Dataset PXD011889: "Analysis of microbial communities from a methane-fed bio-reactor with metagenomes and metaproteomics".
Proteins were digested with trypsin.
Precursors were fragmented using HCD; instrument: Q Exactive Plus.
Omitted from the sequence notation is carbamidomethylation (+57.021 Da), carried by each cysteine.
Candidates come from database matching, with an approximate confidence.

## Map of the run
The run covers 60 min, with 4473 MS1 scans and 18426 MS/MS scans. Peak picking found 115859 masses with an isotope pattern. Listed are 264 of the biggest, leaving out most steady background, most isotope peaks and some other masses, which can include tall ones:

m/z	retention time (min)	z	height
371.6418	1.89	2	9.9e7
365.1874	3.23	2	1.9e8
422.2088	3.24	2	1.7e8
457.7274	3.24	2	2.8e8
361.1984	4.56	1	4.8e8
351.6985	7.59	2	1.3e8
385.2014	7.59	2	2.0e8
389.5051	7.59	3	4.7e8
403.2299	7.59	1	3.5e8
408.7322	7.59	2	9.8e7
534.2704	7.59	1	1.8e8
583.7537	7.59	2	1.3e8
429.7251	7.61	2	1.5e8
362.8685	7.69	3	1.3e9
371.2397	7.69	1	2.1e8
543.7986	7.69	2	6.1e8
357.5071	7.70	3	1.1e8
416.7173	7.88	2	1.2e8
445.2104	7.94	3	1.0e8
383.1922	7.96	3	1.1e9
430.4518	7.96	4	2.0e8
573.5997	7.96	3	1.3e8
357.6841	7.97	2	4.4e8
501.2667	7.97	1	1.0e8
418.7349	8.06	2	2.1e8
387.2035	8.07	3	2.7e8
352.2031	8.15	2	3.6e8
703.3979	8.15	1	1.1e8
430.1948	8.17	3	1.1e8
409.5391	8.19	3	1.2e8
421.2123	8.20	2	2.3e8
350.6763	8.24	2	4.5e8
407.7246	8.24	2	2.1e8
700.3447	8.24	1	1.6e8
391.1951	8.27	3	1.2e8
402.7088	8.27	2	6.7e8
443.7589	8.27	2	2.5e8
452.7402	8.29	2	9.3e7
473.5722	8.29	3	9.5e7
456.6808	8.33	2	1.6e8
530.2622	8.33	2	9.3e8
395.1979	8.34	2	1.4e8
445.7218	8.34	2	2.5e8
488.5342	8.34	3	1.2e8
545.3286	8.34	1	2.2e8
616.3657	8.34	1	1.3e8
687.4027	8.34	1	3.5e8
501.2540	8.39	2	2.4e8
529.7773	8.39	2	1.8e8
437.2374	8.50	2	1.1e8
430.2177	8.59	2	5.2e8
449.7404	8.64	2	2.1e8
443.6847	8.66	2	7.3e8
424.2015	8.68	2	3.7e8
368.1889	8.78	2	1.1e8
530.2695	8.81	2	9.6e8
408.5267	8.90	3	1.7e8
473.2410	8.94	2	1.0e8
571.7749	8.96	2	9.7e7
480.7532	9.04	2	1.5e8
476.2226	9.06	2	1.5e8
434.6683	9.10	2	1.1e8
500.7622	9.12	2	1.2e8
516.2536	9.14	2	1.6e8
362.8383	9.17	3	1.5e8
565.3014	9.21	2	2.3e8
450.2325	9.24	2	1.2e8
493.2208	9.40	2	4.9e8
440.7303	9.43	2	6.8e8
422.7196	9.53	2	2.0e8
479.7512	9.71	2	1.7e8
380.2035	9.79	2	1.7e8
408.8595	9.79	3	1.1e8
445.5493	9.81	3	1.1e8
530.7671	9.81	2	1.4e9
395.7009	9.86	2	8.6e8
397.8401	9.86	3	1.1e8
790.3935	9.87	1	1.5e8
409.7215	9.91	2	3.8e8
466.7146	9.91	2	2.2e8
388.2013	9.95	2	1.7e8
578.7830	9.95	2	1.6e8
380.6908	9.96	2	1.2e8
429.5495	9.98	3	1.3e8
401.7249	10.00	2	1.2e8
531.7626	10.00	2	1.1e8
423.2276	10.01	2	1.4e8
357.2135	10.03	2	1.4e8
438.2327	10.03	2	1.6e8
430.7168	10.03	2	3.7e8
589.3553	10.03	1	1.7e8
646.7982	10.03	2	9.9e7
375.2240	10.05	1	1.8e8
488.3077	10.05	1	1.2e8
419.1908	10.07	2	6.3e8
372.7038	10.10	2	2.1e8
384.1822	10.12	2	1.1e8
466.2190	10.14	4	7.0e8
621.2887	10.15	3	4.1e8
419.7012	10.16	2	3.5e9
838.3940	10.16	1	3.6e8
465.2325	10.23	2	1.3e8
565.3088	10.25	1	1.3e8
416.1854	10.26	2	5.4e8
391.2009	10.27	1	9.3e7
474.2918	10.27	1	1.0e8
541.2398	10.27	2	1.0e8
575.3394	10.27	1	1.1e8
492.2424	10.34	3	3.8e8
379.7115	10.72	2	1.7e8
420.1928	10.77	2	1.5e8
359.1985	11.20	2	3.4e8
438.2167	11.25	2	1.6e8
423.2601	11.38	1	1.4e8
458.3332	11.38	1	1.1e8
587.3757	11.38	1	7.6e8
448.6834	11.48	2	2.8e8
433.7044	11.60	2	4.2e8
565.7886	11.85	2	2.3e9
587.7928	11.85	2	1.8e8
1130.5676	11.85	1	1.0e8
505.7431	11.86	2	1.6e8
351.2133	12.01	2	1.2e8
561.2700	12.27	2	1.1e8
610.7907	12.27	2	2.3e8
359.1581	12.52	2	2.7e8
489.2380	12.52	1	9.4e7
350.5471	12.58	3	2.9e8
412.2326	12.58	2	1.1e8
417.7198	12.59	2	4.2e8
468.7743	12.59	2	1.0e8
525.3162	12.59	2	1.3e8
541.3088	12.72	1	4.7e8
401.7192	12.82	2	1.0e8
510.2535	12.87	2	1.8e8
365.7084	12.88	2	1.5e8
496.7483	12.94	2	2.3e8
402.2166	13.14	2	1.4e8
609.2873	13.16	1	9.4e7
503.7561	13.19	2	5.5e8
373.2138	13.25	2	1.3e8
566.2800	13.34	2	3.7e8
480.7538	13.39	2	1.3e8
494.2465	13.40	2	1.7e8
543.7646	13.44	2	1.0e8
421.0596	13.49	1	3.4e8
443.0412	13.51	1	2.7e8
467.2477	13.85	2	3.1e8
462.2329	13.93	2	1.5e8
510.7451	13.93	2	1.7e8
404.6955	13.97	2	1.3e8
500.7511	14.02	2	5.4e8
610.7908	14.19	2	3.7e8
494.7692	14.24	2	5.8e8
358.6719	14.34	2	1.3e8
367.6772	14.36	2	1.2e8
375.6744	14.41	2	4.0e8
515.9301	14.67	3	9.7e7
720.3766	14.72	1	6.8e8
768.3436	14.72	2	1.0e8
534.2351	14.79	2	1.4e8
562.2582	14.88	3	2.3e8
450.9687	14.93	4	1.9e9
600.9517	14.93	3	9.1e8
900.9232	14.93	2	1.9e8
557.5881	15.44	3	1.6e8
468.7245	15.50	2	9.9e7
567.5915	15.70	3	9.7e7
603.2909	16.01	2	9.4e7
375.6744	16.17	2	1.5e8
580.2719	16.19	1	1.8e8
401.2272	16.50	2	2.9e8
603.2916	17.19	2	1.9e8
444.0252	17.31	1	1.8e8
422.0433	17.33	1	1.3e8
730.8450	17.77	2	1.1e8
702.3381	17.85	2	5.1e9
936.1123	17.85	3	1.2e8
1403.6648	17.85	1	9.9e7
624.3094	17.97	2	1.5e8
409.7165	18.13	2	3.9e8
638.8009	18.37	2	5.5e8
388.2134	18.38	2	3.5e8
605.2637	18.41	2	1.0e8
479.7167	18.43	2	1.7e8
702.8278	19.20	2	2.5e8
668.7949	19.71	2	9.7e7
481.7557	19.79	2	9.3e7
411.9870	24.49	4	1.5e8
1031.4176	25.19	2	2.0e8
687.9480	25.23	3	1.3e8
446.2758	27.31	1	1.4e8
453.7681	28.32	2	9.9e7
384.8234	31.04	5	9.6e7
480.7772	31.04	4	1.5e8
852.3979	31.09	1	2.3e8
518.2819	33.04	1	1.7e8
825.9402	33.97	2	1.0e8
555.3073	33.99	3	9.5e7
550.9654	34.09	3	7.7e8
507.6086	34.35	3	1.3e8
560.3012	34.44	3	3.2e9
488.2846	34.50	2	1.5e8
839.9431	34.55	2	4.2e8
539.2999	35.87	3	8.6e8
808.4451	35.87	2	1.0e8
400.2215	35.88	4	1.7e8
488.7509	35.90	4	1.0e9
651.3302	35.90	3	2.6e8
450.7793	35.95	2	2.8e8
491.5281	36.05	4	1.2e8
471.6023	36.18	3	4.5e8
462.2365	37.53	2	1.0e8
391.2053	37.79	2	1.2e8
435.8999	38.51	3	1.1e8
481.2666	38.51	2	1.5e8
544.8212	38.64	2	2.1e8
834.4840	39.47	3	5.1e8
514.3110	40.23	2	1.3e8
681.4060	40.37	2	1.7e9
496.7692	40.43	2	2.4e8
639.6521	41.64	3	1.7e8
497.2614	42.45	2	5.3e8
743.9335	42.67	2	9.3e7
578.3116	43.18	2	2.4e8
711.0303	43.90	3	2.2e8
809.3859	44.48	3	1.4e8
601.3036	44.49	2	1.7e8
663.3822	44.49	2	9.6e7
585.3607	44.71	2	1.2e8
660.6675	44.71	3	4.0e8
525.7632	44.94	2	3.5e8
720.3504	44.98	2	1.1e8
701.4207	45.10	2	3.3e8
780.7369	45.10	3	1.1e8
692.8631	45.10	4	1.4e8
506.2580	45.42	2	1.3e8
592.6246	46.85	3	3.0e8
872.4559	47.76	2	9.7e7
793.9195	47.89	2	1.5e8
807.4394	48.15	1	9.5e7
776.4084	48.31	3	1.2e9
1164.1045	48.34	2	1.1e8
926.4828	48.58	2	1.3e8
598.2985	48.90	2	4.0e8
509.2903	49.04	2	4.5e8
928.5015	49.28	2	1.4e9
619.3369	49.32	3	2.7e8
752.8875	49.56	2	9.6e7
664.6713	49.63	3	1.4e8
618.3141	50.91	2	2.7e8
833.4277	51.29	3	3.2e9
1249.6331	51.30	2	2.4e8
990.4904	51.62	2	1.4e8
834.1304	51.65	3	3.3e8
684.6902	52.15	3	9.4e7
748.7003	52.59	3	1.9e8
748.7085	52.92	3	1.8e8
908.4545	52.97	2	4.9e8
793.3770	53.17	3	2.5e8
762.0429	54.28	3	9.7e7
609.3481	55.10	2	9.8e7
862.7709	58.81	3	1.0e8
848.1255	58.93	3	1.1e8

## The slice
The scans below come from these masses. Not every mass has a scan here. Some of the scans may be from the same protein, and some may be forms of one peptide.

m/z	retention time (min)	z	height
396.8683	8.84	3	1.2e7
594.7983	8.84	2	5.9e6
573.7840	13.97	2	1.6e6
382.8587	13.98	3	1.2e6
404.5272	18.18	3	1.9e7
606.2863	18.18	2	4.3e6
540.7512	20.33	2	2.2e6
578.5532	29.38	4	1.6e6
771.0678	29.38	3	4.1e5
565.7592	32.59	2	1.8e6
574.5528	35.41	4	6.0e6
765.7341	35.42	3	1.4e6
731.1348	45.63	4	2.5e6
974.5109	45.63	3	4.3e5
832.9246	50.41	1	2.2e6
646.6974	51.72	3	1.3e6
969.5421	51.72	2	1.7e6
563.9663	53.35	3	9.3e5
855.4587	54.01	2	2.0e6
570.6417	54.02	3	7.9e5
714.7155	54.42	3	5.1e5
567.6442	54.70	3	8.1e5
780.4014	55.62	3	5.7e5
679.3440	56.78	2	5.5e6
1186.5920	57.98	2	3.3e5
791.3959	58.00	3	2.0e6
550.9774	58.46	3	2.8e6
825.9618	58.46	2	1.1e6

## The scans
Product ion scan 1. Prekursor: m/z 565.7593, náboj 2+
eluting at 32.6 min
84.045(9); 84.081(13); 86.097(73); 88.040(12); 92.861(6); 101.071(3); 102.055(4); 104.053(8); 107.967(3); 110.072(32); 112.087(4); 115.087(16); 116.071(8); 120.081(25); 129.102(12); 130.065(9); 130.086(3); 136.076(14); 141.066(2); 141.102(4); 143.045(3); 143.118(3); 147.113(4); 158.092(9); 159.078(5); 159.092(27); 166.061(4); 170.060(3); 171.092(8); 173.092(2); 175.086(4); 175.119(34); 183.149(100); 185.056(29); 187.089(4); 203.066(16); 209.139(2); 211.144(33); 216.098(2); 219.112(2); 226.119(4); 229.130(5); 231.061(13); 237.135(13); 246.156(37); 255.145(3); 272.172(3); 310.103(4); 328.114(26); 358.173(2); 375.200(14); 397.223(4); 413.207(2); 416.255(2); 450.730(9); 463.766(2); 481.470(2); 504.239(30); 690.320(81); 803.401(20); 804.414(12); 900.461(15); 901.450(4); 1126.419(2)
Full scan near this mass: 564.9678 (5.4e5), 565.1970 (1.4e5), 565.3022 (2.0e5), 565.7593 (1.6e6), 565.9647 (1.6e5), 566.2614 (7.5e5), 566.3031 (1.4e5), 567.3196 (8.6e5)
Hits:
#1 DDPLWEEAR - 99%
Protein: Nitrous-oxide reductase (nosZ, A0A9W6GZE9, Methylocystis echinoides)
Ion assignments:
y1	175.119
y2	246.156
y3	375.200
y4	504.239
y5	690.320
y6	803.401
y7	900.461
y7^2+	450.730
b2	231.061
b3	328.114
y1-NH3	158.092
y2-NH3	229.130
y3-NH3	358.173
b3-H2O	310.103
a1	88.040
a2	203.066
int. PL-CO	183.149
int. PL	211.144
int. PLW	397.223
imm. E-H2O	84.045
imm. L/I	86.097
imm. E	102.055
imm. R-NH3	112.087
imm. W	159.092

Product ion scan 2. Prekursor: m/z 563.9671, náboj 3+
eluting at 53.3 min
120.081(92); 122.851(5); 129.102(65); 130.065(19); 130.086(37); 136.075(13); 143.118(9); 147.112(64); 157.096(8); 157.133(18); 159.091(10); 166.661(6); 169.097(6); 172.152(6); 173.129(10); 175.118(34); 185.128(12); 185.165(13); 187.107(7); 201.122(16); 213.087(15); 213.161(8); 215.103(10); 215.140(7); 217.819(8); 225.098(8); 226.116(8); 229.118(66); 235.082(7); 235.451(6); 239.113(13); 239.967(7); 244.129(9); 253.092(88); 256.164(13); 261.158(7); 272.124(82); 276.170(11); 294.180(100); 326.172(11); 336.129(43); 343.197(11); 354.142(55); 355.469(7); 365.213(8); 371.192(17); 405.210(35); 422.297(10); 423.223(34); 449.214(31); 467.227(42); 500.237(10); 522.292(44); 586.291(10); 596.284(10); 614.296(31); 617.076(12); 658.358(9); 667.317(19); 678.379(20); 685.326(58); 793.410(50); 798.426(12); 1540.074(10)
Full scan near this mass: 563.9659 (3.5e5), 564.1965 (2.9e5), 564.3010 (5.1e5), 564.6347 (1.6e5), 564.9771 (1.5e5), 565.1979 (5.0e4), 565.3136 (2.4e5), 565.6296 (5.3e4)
Hits:
#1 DHTLFALVDGVVEFK - 99%
Protein: Large ribosomal subunit protein bL27 (rpmA, A0A3G8M652, Methylocystis rosea)
Ion assignments:
y1	147.112
y2	294.180
y3	423.223
y4	522.292
y6	678.379
y7	793.410
b2	253.092
b3	354.142
b4	467.227
b5	614.296
b6	685.326
b7	798.426
y1-H2O	129.102
y1-NH3	130.086
y2-H2O	276.170
y3-H2O	405.210
b2-H2O	235.082
b3-H2O	336.129
b4-H2O	449.214
b5-H2O	596.284
b6-H2O	667.317
a2	225.098
int. GV	157.096
int. AL-CO	157.133
int. AL	185.128
int. LV-CO	185.165
int. VD-CO	187.107
int. VE-CO	201.122
int. LV	213.161
int. VD	215.103
int. TL	215.140
int. VE	229.118
int. HT	239.113
int. GVV	256.164
int. LF	261.158
int. VDG	272.124
int. VDGV	371.192
imm. F	120.081

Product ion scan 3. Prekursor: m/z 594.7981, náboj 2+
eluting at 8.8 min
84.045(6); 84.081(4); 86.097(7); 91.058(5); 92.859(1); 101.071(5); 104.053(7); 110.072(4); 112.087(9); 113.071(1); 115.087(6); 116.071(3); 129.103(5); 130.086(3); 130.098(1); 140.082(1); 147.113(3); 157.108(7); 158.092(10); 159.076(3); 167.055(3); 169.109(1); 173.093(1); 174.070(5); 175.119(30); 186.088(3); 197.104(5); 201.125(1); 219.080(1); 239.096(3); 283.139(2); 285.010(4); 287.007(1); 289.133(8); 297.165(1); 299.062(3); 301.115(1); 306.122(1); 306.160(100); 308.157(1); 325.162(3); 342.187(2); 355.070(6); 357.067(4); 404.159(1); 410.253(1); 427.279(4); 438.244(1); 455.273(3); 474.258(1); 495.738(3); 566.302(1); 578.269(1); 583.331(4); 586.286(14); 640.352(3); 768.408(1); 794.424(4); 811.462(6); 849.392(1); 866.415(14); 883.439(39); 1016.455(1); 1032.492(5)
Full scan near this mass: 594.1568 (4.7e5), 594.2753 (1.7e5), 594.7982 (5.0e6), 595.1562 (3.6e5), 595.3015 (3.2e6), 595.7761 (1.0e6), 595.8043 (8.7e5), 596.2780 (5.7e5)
Hits:
#1 RGQIQGQDMR - 99%
Protein: Elongation factor G (fusA, A0A3G8M7C7, Methylocystis rosea)
Ion assignments:
y1	175.119
y2	306.160
y9	1032.492
b3	342.187
b4	455.273
b5	583.331
b6	640.352
b7	768.408
b8	883.439
y1-H2O	157.108
y1-NH3	158.092
y2-NH3	289.133
y3-NH3	404.159
b2-NH3	197.104
b3-NH3	325.162
b4-NH3	438.244
b5-NH3	566.302
b8-NH3	866.415
a4	427.279
precursor-NH3^2+	586.286
int. GQ	186.088
int. GQD	301.115
imm. Q-NH3	84.045
imm. L/I	86.097
imm. Q	101.071
imm. M	104.053
imm. R-NH3	112.087

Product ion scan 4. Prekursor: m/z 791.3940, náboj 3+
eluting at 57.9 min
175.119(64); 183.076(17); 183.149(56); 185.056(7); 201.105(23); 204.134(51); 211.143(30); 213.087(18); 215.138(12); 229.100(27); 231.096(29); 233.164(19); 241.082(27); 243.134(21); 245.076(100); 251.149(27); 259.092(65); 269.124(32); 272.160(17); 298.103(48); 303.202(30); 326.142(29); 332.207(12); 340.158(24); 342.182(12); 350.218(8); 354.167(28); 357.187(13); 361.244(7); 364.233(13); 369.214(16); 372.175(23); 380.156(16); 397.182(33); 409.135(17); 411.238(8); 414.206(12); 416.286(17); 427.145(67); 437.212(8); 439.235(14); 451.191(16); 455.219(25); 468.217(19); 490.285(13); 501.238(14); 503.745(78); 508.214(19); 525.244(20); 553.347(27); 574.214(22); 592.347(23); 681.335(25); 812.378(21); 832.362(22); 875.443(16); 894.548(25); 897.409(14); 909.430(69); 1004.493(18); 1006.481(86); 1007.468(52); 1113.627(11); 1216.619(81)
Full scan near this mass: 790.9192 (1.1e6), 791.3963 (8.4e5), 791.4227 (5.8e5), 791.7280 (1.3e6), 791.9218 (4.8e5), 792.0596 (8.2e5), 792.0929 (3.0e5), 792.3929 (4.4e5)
Hits:
#1 EELFGPGNAQLPLPPMLMFDR - 90%
Protein: 3-hydroxydecanoyl-[acyl-carrier-protein] dehydratase (fabA, A0A9W6LQF4, Methylocystis echinoides)
Ion assignments:
y1	175.119
y3	437.212
y5	681.335
y6	812.378
y7	909.430
y7^2+	455.219
y8	1006.481
y8^2+	503.745
y10	1216.619
b2	259.092
b3	372.175
b2-H2O	241.082
b3-H2O	354.167
b4-H2O	501.238
b9-H2O	897.409
a2	231.096
int. PGN	269.124
int. PGNA	340.158
int. PML	342.182
int. LPPM	439.235
int. PGNAQ	468.217

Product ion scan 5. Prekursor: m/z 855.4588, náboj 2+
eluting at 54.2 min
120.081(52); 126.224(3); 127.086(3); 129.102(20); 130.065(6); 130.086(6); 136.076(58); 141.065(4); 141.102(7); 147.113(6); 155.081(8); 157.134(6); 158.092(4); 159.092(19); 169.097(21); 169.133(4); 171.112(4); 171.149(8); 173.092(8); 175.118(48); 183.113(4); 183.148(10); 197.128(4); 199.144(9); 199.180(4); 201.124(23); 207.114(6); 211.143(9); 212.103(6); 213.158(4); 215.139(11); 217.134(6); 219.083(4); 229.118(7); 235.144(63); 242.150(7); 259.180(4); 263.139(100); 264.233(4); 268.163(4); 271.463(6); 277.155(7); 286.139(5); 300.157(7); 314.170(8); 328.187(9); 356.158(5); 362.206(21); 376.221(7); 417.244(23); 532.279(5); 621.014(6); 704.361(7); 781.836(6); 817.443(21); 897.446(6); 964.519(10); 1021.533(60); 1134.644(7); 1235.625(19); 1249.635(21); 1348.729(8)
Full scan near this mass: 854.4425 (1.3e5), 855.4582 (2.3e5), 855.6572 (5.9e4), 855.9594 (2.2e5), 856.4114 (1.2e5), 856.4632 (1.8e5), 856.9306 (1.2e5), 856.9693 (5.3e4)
Hits:
#1 VYVLDVGFLATDLER - 99%
Protein: HupE/UreJ family protein (LMG27198_10010, A0A9W6GS51, Methylocystis echinoides)
Ion assignments:
y1	175.118
y3	417.244
y4	532.279
y6	704.361
y7	817.443
y8	964.519
y9	1021.533
y11	1235.625
y12	1348.729
b2	263.139
b3	362.206
y1-NH3	158.092
a2	235.144
int. AT-H2O	155.081
int. AT	173.092
int. LD-CO	201.124
int. VL	213.158
int. LD	229.118
int. VLD	328.187
int. YVL	376.221
imm. F	120.081
imm. Y	136.076

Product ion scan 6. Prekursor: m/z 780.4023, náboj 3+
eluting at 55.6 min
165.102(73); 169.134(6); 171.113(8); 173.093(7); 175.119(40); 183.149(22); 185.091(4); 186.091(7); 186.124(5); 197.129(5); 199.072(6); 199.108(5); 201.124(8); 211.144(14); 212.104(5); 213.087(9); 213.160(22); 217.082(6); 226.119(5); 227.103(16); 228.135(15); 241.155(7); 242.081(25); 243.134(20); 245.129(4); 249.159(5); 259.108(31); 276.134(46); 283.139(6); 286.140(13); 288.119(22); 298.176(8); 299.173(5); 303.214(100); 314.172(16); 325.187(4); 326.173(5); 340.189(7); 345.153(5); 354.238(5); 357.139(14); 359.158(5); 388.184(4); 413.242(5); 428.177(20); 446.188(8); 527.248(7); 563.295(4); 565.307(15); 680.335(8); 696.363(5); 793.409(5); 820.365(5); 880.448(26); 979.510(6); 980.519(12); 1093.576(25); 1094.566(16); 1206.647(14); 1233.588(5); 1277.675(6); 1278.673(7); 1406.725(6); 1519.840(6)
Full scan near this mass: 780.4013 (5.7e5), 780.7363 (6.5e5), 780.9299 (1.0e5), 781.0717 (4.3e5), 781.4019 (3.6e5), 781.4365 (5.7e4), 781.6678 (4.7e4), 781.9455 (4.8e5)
Hits:
#1 FQSATDAVLEAINVSIDFDKR - 99%
Protein: Argininosuccinate lyase (argH, A0A9W6LQF5, Methylocystis echinoides)
Ion assignments:
y1	175.119
y2	303.214
y4	565.307
y5	680.335
y6	793.409
y7	880.448
y8	979.510
y9	1093.576
y10	1206.647
y11	1277.675
y12	1406.725
b2	276.134
y18-NH3^2+	980.519
b2-NH3	259.108
b3-H2O	345.153
int. AV	171.113
int. AT	173.093
int. TD-H2O	199.072
int. SI	201.124
int. VL	213.160
int. TD	217.082
int. IN	228.135
int. LE	243.134
int. DAV	286.140
int. ATD	288.119
int. AIN	299.173
int. LEA	314.172
int. ATDA	359.158
int. QSAT	388.184
int. AVLE	413.242
y11 13C	1278.673

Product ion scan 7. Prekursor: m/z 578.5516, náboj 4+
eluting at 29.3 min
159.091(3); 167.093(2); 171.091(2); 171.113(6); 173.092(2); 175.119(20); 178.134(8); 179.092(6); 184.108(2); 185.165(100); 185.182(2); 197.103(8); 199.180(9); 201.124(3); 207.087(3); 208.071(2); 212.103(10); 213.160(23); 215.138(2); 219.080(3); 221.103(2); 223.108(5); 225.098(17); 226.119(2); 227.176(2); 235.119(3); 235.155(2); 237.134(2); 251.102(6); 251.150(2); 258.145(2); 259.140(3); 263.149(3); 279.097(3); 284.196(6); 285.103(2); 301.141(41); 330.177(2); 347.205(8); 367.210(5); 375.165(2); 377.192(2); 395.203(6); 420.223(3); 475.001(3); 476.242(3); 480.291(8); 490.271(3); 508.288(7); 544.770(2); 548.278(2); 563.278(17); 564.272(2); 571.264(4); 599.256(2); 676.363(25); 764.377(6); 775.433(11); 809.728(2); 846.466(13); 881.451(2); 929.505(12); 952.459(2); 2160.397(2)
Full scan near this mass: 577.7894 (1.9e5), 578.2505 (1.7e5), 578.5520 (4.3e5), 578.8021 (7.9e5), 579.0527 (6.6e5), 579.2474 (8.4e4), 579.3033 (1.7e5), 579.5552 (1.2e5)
Hits:
#1 VILGLSHPNYSHM[Oxidation]AVLSEATR - 85%
Protein: DUF3501 family protein (F7D13_15800, A0ABX6ELH6, Methylocystis rosea)
Ion assignments:
y1	175.119
y3	347.205
y4	476.242
y5	563.278
y6	676.363
y7	775.433
y8	846.466
b2	213.160
y2-NH3	259.140
y3-NH3	330.177
y9-CH4SO	929.505
a2	185.165
int. LG	171.113
int. AT	173.092
int. PN-CO	184.108
int. SH-CO	197.103
int. IL-CO	199.180
int. LS	201.124
int. SH-H2O	207.087
int. PN	212.103
int. M[Oxidation]A	219.080
int. YS-CO	223.108
int. SH	225.098
int. IL	227.176
int. HP	235.119
int. YS	251.102
int. GLS	258.145
int. ILG	284.196
int. HM[Oxidation]	285.103
int. PNY	375.165
int. GLSH	395.203
int. PNYSH	599.256

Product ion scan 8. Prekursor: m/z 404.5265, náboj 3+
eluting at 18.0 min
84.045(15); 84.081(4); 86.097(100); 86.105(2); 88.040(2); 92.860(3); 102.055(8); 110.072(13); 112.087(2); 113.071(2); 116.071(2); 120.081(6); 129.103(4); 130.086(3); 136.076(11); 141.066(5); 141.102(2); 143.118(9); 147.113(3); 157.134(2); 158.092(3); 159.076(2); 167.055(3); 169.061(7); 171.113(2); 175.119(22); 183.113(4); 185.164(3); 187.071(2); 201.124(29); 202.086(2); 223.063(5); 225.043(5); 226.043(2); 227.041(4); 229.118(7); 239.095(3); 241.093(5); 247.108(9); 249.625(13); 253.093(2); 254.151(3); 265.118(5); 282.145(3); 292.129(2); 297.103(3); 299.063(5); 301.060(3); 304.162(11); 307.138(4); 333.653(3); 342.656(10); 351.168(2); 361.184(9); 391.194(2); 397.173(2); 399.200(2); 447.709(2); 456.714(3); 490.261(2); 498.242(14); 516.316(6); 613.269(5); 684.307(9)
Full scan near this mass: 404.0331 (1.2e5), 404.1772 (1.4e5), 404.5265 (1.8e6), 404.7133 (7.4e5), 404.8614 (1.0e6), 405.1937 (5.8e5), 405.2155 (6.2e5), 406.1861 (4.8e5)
Hits:
#1 EGLDIADHGER - 99%
Protein: Ammonium transporter (amtB, A0A9W6LRR1, Methylocystis echinoides)
Ion assignments:
y1	175.119
y2	304.162
y3	361.184
y4	498.242
y4^2+	249.625
y5	613.269
y5^2+	307.138
y6	684.307
y6^2+	342.656
y7^2+	399.200
y8^2+	456.714
b2	187.071
y1-NH3	158.092
y6-H2O^2+	333.653
y8-H2O^2+	447.709
b2-H2O	169.061
b3-H2O	282.145
b4-H2O	397.173
a1	102.055
a2	159.076
int. GL-CO	143.118
int. GL	171.113
int. LD-CO	201.124
int. LD	229.118
int. DH	253.093
imm. E-H2O	84.045
imm. L/I	86.097
imm. D	88.040
imm. H	110.072
imm. R-NH3	112.087

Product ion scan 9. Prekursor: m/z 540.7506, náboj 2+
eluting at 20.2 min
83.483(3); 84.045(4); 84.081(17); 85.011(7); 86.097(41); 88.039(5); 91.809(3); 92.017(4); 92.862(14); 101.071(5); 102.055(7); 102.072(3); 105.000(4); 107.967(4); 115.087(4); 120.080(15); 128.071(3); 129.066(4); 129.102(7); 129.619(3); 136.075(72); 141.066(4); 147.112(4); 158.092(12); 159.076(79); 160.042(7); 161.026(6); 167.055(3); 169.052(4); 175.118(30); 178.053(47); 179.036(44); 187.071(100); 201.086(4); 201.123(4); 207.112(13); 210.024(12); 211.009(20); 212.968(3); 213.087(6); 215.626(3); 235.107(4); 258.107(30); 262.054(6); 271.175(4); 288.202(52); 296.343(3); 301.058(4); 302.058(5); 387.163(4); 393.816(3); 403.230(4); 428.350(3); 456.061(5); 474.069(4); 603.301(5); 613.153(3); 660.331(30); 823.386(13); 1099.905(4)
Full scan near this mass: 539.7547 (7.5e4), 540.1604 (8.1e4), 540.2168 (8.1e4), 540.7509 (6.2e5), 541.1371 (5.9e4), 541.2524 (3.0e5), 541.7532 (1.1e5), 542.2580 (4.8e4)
Hits:
#1 DAAYGAQ[Deamidated]DIR - 98%
Protein: Paraslipin (F7D13_10315, A0ABX6EHY8, Methylocystis rosea)
Ion assignments:
y1	175.118
y2	288.202
y3	403.230
y5	603.301
y6	660.331
y7	823.386
b2	187.071
b3	258.107
y1-NH3	158.092
y2-NH3	271.175
a1	88.039
a2	159.076
int. GA-CO	101.071
int. GA	129.066
int. AQ[Deamidated]	201.086
int. AY-CO	207.112
int. AY	235.107
imm. L/I	86.097
imm. Y	136.075

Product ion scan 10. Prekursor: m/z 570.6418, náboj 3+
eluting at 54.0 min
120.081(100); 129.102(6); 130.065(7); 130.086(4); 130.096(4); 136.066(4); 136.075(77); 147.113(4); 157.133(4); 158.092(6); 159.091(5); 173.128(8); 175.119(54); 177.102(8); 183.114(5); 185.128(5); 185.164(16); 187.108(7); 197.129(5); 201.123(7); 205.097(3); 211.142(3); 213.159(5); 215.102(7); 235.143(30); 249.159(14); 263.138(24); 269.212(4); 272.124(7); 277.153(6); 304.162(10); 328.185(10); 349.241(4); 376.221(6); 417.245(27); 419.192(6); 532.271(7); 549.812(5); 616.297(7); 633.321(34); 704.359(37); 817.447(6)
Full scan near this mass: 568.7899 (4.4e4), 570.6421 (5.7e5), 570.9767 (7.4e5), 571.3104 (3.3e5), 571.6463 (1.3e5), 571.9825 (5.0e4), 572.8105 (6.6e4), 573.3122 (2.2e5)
The same neutral mass as scan 5, at another charge and at about the same time. The peaks in common include scan 5's b2, y1, y3, y4, y6 and y7.
Hits:
#1 VYVLDVGFLATDLER - 99%
Protein: HupE/UreJ family protein (LMG27198_10010, A0A9W6GS51, Methylocystis echinoides)
Ion assignments:
y1	175.119
y2	304.162
y3	417.245
y4	532.271
y5	633.321
y6	704.359
y7	817.447
b2	263.138
y1-NH3	158.092
y5-NH3	616.297
a2	235.143
int. LA-CO	157.133
int. GF-CO	177.102
int. LA	185.128
int. VL-CO	185.164
int. DV-CO	187.108
int. GF	205.097
int. VL	213.159
int. DV	215.102
int. DVG	272.124
int. VLD	328.185
int. YVL	376.221
int. DVGF	419.192
imm. F	120.081
imm. Y	136.075

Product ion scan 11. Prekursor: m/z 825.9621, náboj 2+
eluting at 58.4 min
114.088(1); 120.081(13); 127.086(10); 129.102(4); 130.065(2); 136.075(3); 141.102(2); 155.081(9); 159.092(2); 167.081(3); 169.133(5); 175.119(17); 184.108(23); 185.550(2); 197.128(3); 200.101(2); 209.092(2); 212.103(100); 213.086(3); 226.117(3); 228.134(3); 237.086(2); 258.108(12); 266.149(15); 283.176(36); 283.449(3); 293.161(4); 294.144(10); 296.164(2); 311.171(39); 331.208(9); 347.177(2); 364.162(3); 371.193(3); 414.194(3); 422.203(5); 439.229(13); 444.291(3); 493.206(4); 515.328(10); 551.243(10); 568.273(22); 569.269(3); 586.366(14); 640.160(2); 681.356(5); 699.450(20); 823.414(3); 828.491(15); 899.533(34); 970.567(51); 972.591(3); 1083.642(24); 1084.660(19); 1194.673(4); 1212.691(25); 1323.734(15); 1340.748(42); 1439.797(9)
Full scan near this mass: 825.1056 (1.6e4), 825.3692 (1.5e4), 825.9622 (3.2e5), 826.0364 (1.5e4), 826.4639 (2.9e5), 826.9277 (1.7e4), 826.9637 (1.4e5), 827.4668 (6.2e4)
Hits:
#1 [Delta:H(2)C(2)]-NAVQELAAELAALGVR - 80%
Protein: S-layer protein (slpA, A0A511R3S7, Meiothermus hypogaeus), if the peptide is right
Ion assignments:
y1	175.119
y3	331.208
y4	444.291
y5	515.328
y6	586.366
y7	699.450
y8	828.491
y9	899.533
y10	970.567
y11	1083.642
y12	1212.691
y13	1340.748
b2	212.103
b3	311.171
b4	439.229
b5	568.273
b6	681.356
y12-H2O	1194.673
y13-NH3	1323.734
b3-H2O	293.161
b3-NH3	294.144
b4-NH3	422.203
b5-NH3	551.243
a2	184.108
a3	283.176
int. VQ	228.134
int. QE	258.108
int. QEL	371.193

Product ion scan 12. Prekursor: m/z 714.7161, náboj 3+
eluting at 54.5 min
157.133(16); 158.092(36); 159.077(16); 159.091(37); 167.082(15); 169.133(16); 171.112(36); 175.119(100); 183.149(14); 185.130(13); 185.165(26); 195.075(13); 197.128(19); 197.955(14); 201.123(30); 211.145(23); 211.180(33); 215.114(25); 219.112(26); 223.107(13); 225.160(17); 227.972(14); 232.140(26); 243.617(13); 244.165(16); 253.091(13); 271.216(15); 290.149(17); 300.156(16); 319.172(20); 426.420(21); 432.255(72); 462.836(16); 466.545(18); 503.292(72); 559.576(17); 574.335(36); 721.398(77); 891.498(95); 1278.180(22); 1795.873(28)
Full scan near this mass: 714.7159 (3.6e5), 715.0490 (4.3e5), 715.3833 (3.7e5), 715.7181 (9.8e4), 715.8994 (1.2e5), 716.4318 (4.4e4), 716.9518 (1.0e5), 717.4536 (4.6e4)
Hits:
#1 GLEGRPEADNLVGIFAALSGR - 99%
Protein: Tryptophan--tRNA ligase (trpS, A0A9W6LRD7, Methylocystis echinoides)
Ion assignments:
y1	175.119
y2	232.140
y3	319.172
y4	432.255
y5	503.292
y6	574.335
y7	721.398
y9	891.498
b2	171.112
b3	300.156
y1-NH3	158.092
y2-NH3	215.114
int. AL-CO	157.133
int. AL	185.130
int. LS	201.123
int. FA	219.112
int. FAA	290.149

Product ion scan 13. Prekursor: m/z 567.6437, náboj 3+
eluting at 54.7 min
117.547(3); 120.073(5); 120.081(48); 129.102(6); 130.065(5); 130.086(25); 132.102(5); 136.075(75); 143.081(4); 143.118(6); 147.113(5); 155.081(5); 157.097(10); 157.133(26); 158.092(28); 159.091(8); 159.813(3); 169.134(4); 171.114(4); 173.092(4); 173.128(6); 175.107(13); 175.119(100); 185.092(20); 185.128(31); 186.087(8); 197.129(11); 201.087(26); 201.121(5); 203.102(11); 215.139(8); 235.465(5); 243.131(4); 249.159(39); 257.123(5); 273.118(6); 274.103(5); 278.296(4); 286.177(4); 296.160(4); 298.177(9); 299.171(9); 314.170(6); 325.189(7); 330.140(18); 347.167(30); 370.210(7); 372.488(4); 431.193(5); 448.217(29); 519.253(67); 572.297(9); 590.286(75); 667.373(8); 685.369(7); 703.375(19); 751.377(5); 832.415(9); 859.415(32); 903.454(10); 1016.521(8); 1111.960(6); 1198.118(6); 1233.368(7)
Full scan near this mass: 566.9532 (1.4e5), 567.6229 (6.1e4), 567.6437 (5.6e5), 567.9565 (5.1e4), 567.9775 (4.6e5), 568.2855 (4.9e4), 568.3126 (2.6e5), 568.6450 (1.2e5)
Hits:
#1 TTLANALLAEIAATGDR - 99%
Protein: P-type conjugative transfer ATPase TrbB (trbB, A0A4V2HE77, Pseudoxanthomonas winnipegensis)
Ion assignments:
y1	175.119
y3	347.167
y4	448.217
y5	519.253
y6	590.286
y7	703.375
y8	832.415
y9	903.454
b2	203.102
b6	572.297
y1-NH3	158.092
y2-NH3	273.118
y3-NH3	330.140
y4-NH3	431.193
y7-H2O	685.369
b2-H2O	185.092
b3-H2O	298.177
b7-H2O	667.373
a2	175.107
int. AA	143.081
int. AT-H2O	155.081
int. LA-CO	157.133
int. AT	173.092
int. LA	185.128
int. AN	186.087
int. TL-H2O	197.129
int. AE	201.087
int. TL	215.139
int. ANA	257.123
int. TGD	274.103
int. TLA	286.177
int. LAE-H2O	296.160
int. LAN	299.171
int. LAE	314.170
int. LANA	370.210

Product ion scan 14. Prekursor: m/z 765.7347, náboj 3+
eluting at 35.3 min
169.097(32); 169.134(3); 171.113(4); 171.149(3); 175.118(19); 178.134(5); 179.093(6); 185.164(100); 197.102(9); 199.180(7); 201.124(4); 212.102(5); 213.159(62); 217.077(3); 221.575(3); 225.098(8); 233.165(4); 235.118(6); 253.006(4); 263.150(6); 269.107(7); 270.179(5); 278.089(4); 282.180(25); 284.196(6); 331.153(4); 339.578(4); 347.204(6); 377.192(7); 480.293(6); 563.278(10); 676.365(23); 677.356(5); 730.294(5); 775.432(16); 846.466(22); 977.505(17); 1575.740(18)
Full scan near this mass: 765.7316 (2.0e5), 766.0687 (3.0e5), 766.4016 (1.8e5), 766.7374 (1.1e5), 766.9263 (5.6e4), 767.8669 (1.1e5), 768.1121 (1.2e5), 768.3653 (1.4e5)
Compared with scan 7, this peptide measures about 16.00 Da lighter. Recurring here: scan 7's b2, y1, y3, y5, y6, y7 and y8.
Hits:
#1 VILGLSHPNYSHMAVLSEATR - 90%
Protein: DUF3501 family protein (F7D13_15800, A0ABX6ELH6, Methylocystis rosea)
Ion assignments:
y1	175.118
y3	347.204
y5	563.278
y6	676.365
y7	775.432
y8	846.466
y9	977.505
y14	1575.740
b2	213.159
a2	185.164
int. LG	171.113
int. SH-CO	197.102
int. LS	201.124
int. PN	212.102
int. SH	225.098
int. HP	235.118
int. HM	269.107
int. ILG	284.196
int. PNYSHM	730.294

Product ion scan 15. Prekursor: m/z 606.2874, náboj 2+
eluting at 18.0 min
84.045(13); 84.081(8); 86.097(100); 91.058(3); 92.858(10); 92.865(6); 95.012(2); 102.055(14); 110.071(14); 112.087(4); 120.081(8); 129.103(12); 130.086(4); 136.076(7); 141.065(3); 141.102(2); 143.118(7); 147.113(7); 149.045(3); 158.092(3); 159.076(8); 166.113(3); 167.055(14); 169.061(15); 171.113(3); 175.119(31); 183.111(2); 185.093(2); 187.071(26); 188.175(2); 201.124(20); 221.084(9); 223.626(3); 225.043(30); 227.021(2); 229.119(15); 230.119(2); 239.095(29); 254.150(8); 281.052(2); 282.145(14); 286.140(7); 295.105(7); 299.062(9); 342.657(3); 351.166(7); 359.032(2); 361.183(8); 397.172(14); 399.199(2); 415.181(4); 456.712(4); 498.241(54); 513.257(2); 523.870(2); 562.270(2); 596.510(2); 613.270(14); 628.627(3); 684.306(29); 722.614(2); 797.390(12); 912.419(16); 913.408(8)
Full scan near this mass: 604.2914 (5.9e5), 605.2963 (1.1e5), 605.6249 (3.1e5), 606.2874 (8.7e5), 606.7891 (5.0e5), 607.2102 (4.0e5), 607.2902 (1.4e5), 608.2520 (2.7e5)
The same neutral mass as scan 8, at another charge and at about the same time. Shared peaks include scan 8's y1, y3, y4, y5, y6, y6^2+, y7^2+ and y8^2+.
Hits:
#1 EGLDIADHGER - 99%
Protein: Ammonium transporter (amtB, A0A9W6LRR1, Methylocystis echinoides)
Ion assignments:
y1	175.119
y3	361.183
y4	498.241
y5	613.270
y6	684.306
y6^2+	342.657
y7	797.390
y7^2+	399.199
y8	912.419
y8^2+	456.712
y9^2+	513.257
b2	187.071
b4	415.181
y1-NH3	158.092
b2-H2O	169.061
b3-H2O	282.145
b4-H2O	397.172
a1	102.055
a2	159.076
int. GL-CO	143.118
int. GL	171.113
int. LD-CO	201.124
int. LD	229.119
int. GLD	286.140
imm. E-H2O	84.045
imm. L/I	86.097
imm. H	110.071
imm. R-NH3	112.087

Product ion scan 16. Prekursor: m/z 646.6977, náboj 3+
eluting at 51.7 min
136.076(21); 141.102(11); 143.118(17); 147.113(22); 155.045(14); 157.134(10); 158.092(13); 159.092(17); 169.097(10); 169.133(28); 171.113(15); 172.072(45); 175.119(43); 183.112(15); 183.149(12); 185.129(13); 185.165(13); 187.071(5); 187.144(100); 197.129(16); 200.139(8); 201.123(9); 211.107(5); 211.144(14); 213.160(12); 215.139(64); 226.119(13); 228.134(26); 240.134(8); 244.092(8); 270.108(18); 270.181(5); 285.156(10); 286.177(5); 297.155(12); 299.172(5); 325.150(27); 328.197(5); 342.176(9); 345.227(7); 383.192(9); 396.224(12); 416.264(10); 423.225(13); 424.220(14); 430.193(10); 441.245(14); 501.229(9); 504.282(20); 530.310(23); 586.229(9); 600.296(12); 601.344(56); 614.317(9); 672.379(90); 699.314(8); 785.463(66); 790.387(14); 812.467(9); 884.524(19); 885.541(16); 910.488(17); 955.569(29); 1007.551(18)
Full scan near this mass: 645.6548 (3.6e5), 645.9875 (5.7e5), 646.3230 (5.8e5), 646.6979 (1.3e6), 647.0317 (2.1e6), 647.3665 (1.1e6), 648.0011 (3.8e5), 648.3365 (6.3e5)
Hits:
#1 NLNVISDAGVAVLAANAGLR - 99%
Protein: Sugar ABC transporter substrate-binding protein (fchA, A0A9W6GWX2, Methylocystis echinoides)
Ion assignments:
y1	175.119
y3	345.227
y4	416.264
y5	530.310
y6	601.344
y7	672.379
y8	785.463
y9	884.524
y10	955.569
b2	228.134
b3	342.176
b4	441.245
y1-NH3	158.092
y3-NH3	328.197
b2-NH3	211.107
b3-NH3	325.150
b4-NH3	424.220
a2	200.139
int. DAG	244.092
int. VAV	270.181
int. AGVA	299.172

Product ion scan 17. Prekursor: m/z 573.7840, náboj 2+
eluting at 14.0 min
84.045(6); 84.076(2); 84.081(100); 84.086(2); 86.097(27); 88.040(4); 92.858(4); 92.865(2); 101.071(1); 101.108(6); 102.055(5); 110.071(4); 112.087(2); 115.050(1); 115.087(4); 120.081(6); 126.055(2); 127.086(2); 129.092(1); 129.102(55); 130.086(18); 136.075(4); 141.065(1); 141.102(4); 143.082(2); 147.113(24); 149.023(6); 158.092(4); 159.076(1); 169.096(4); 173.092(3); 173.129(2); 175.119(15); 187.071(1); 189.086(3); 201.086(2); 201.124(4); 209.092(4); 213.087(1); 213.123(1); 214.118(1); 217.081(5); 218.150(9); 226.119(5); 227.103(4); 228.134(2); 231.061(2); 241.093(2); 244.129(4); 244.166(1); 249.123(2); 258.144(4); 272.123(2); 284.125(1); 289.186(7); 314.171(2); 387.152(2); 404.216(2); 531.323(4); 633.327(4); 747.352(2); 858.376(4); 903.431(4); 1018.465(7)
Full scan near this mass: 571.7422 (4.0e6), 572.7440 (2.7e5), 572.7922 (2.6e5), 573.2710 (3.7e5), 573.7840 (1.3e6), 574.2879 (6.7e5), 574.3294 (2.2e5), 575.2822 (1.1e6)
Hits:
#1 KDGVDLDDAAK - 99%
Protein: Nitrous-oxide reductase (nosZ, A0A9W6GZE9, Methylocystis echinoides)
Ion assignments:
y1	147.113
y2	218.150
y3	289.186
y4	404.216
y7	747.352
y9	903.431
y10	1018.465
b2	244.129
b8	858.376
y1-H2O	129.102
y1-NH3	130.086
y2-NH3	201.124
b2-H2O	226.119
b2-NH3	227.103
b3-NH3	284.125
b5-H2O^2+	249.123
a1	101.108
int. DGV	272.123
int. DGVD	387.152
imm. K-NH3	84.081
imm. L/I	86.097
imm. D	88.040

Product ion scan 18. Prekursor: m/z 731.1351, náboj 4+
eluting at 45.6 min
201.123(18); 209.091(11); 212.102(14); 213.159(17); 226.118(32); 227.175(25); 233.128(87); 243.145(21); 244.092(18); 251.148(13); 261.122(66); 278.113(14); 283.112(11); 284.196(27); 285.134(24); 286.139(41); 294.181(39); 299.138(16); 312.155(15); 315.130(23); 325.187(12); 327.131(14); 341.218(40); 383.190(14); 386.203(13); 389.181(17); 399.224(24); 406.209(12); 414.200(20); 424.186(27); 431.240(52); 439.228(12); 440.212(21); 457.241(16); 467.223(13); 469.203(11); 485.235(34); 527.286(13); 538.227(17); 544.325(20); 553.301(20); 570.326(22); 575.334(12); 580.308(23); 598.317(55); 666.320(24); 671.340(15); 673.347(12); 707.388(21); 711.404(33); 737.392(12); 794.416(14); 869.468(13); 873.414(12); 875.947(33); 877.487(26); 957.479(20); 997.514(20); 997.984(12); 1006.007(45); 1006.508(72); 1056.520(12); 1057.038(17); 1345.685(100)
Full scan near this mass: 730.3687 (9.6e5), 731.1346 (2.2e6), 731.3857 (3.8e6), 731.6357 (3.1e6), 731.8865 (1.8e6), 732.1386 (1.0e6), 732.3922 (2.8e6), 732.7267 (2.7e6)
Hits:
#1 AGADGLLIVTPYYNKPNQEGLYLHFK - 99%
Protein: 4-hydroxy-tetrahydrodipicolinate synthase (dapA, A0A3G8M6E5, Methylocystis rosea)
Ion assignments:
y2	294.181
y3	431.240
y4	544.325
y5	707.388
y7	877.487
y11	1345.685
y11^2+	673.347
y12^2+	737.392
y13^2+	794.416
y14^2+	875.947
y15^2+	957.479
y16^2+	1006.007
y17^2+	1056.520
b4	315.130
b6	485.235
b7	598.317
b8	711.404
b6-H2O	467.223
b7-H2O	580.308
a6	457.241
a7	570.326
int. GAD	244.092
int. GLL	284.196
int. DGL	286.139
int. DGLL	399.224
int. YNK	406.209
int. PYY	424.186
int. PNQE	469.203
int. PYYN	538.227
int. PYYNK	666.320
y16^2+ 13C	1006.508

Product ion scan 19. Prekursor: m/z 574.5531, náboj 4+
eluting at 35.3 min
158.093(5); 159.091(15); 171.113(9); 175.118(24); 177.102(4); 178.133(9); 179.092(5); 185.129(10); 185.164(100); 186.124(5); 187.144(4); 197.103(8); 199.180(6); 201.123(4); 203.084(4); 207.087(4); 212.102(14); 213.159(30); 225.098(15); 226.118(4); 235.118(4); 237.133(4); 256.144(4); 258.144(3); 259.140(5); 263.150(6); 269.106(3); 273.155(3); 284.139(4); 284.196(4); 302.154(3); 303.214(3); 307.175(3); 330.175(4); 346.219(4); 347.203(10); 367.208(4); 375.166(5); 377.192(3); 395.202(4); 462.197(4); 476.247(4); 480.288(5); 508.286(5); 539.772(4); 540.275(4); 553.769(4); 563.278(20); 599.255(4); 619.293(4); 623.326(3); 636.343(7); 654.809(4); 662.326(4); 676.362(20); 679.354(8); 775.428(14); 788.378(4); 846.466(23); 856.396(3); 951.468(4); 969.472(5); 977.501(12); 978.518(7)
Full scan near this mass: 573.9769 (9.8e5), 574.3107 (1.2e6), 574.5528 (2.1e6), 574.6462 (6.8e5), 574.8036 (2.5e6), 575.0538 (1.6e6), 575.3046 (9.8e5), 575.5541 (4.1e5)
The same neutral mass as scan 14, at another charge and at about the same time. Shared peaks include that scan's b2, y1, y3, y5, y6, y7, y8 and y9.
Hits:
#1 VILGLSHPNYSHMAVLSEATR - 98%
Protein: DUF3501 family protein (F7D13_15800, A0ABX6ELH6, Methylocystis rosea)
Ion assignments:
y1	175.118
y3	347.203
y4	476.247
y5	563.278
y6	676.362
y7	775.428
y8	846.466
y9	977.501
y14^2+	788.378
b2	213.159
y1-NH3	158.093
y2-NH3	259.140
y3-NH3	330.175
a2	185.164
int. LG	171.113
int. SH-CO	197.103
int. LS	201.123
int. MA	203.084
int. SH-H2O	207.087
int. PN	212.102
int. SH	225.098
int. HP	235.118
int. GLS	258.144
int. HM	269.106
int. ILG	284.196
int. MAV	302.154
int. PNY	375.166
int. GLSH	395.202
int. PNYS	462.197
int. PNYSH	599.255

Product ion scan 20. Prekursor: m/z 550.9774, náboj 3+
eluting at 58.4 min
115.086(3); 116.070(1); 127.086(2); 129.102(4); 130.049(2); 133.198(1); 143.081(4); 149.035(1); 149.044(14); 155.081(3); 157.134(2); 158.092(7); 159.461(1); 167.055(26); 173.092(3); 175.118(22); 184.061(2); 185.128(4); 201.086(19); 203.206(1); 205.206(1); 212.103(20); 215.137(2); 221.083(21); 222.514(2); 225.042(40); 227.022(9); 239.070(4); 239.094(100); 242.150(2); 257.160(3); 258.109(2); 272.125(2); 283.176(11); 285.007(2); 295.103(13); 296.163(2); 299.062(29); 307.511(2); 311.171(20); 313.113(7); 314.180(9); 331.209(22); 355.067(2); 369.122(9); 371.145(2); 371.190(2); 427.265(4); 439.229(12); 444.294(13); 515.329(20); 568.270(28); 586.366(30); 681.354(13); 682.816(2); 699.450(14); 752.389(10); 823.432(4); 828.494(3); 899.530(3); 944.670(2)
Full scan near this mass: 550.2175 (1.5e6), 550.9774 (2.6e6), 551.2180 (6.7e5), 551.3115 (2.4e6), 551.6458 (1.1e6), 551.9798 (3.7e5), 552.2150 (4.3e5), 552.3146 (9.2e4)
Hits:
#1 [Delta:H(2)C(2)]-NAVQELAAELAALGVR - 90%
Protein: S-layer protein (slpA, A0A511R3S7, Meiothermus hypogaeus)
Ion assignments:
y1	175.118
y3	331.209
y4	444.294
y5	515.329
y6	586.366
y7	699.450
y8	828.494
y9	899.530
b2	212.103
b3	311.171
b4	439.229
b5	568.270
b6	681.354
b7	752.389
b8	823.432
y1-NH3	158.092
y2-NH3	257.160
y3-NH3	314.180
y4-NH3	427.265
a3	283.176
int. AA-CO	115.086
int. AA	143.081
int. LA-CO	157.134
int. AE-CO	173.092
int. LA	185.128
int. AE	201.086
int. ALG	242.150
int. QE	258.109
int. AAE	272.125
int. QEL	371.190

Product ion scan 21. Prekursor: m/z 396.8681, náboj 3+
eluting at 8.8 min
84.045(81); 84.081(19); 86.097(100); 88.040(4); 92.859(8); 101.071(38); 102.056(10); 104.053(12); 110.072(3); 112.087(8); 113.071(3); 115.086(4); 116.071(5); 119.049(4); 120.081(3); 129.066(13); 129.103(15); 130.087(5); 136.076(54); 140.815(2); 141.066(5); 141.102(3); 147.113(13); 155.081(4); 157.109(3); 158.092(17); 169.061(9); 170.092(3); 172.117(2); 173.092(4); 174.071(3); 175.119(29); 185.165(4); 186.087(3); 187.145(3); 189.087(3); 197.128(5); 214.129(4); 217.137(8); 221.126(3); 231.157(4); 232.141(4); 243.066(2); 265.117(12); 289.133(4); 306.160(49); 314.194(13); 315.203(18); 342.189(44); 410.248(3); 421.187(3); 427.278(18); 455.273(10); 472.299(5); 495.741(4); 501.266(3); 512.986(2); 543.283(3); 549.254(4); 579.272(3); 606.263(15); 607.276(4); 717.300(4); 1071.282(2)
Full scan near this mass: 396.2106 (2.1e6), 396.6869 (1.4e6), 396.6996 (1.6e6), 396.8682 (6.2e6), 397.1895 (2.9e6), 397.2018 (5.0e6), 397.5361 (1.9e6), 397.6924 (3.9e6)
Same neutral mass as scan 3, at another charge and at about the same time. Shared peaks include that scan's b3, b4, y1 and y2.
Hits:
#1 RGQIQGQDMR - 99%
Protein: Elongation factor G (fusA, A0A3G8M7C7, Methylocystis rosea)
Ion assignments:
y1	175.119
y2	306.160
y3	421.187
y5	606.263
b2	214.129
b3	342.189
b4	455.273
y1-H2O	157.109
y1-NH3	158.092
y2-NH3	289.133
y6-NH3	717.300
a3	314.194
a4	427.278
int. GQ	186.087
imm. Q-NH3	84.045
imm. L/I	86.097
imm. D	88.040
imm. Q	101.071
imm. M	104.053
imm. R-NH3	112.087

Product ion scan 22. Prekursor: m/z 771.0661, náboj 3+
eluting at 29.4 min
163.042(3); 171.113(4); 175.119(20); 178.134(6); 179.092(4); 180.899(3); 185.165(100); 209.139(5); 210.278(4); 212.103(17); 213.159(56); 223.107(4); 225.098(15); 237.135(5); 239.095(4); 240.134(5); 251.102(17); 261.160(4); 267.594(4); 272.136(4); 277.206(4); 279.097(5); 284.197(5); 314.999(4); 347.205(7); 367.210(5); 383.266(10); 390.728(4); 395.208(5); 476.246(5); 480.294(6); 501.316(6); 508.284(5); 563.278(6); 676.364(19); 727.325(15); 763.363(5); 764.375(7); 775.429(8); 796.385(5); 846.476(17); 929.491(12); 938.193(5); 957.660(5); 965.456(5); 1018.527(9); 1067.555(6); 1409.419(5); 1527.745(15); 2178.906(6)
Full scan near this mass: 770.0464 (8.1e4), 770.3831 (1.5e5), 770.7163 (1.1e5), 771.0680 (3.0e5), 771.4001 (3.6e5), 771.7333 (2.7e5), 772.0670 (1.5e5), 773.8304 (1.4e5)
Same neutral mass as scan 7, at another charge and at about the same time. The peaks in common include scan 7's b2, y1, y3, y4, y5, y6, y7 and y8.
Hits:
#1 VILGLSHPNYSHM[Oxidation]AVLSEATR - 98%
Protein: DUF3501 family protein (F7D13_15800, A0ABX6ELH6, Methylocystis rosea)
Ion assignments:
y1	175.119
y3	347.205
y4	476.246
y5	563.278
y6	676.364
y7	775.429
y8	846.476
y14^2+	796.385
b2	213.159
b4	383.266
b19^2+	1018.527
a2	185.165
int. LG	171.113
int. PN	212.103
int. YS-CO	223.107
int. SH	225.098
int. YS	251.102
int. ILG	284.197
int. GLSH	395.208

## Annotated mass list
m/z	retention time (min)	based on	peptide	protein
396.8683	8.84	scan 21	RGQIQGQDMR	fusA
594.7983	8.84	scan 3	RGQIQGQDMR	fusA
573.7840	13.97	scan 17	KDGVDLDDAAK	nosZ
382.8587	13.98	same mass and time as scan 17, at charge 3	KDGVDLDDAAK	nosZ
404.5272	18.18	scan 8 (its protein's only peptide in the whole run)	EGLDIADHGER	amtB (rests on one peptide)
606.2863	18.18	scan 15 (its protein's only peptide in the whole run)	EGLDIADHGER	amtB (rests on one peptide)
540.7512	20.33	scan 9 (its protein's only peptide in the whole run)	DAAYGAQ[Deamidated]DIR	Paraslipin (A0ABX6EHY8) (rests on one peptide)
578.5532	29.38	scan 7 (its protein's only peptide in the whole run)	VILGLSHPNYSHM[Oxidation]AVLSEATR	DUF3501 family protein (A0ABX6ELH6) (rests on one peptide)
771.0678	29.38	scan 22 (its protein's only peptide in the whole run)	VILGLSHPNYSHM[Oxidation]AVLSEATR	DUF3501 family protein (A0ABX6ELH6) (rests on one peptide)
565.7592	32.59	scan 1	DDPLWEEAR	nosZ
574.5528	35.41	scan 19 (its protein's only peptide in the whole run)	VILGLSHPNYSHMAVLSEATR	DUF3501 family protein (A0ABX6ELH6) (rests on one peptide)
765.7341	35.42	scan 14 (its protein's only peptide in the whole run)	VILGLSHPNYSHMAVLSEATR	DUF3501 family protein (A0ABX6ELH6) (rests on one peptide)
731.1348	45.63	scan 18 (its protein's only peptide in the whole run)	AGADGLLIVTPYYNKPNQEGLYLHFK	dapA (rests on one peptide)
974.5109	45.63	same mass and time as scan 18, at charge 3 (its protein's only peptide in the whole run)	AGADGLLIVTPYYNKPNQEGLYLHFK	dapA (rests on one peptide)
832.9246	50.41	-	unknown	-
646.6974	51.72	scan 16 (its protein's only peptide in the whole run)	NLNVISDAGVAVLAANAGLR	fchA (rests on one peptide)
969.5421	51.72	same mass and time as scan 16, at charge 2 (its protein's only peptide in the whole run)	NLNVISDAGVAVLAANAGLR	fchA (rests on one peptide)
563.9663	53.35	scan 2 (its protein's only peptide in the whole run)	DHTLFALVDGVVEFK	rpmA (rests on one peptide)
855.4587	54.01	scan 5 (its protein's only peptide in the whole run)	VYVLDVGFLATDLER	HupE/UreJ family protein (A0A9W6GS51) (rests on one peptide)
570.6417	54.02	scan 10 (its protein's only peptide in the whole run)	VYVLDVGFLATDLER	HupE/UreJ family protein (A0A9W6GS51) (rests on one peptide)
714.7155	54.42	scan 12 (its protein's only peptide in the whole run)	GLEGRPEADNLVGIFAALSGR	trpS (rests on one peptide)
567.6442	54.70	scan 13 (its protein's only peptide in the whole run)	TTLANALLAEIAATGDR	trbB (rests on one peptide)
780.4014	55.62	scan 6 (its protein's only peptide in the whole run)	FQSATDAVLEAINVSIDFDKR	argH (rests on one peptide)
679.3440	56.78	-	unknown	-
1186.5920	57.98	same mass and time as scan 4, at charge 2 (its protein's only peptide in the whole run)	EELFGPGNAQLPLPPMLMFDR	fabA (rests on one peptide)
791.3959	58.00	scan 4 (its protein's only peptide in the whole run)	EELFGPGNAQLPLPPMLMFDR	fabA (rests on one peptide)
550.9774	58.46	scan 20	[Delta:H(2)C(2)]-NAVQELAAELAALGVR	slpA
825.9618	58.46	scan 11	[Delta:H(2)C(2)]-NAVQELAAELAALGVR (uncertain)	slpA, if the peptide is right

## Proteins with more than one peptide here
- Scans 1 and 17: 2 peptides of Nitrous-oxide reductase (nosZ, A0A9W6GZE9, Methylocystis echinoides). These scans cover residues 517-525 and 530-540 of its 642 residues.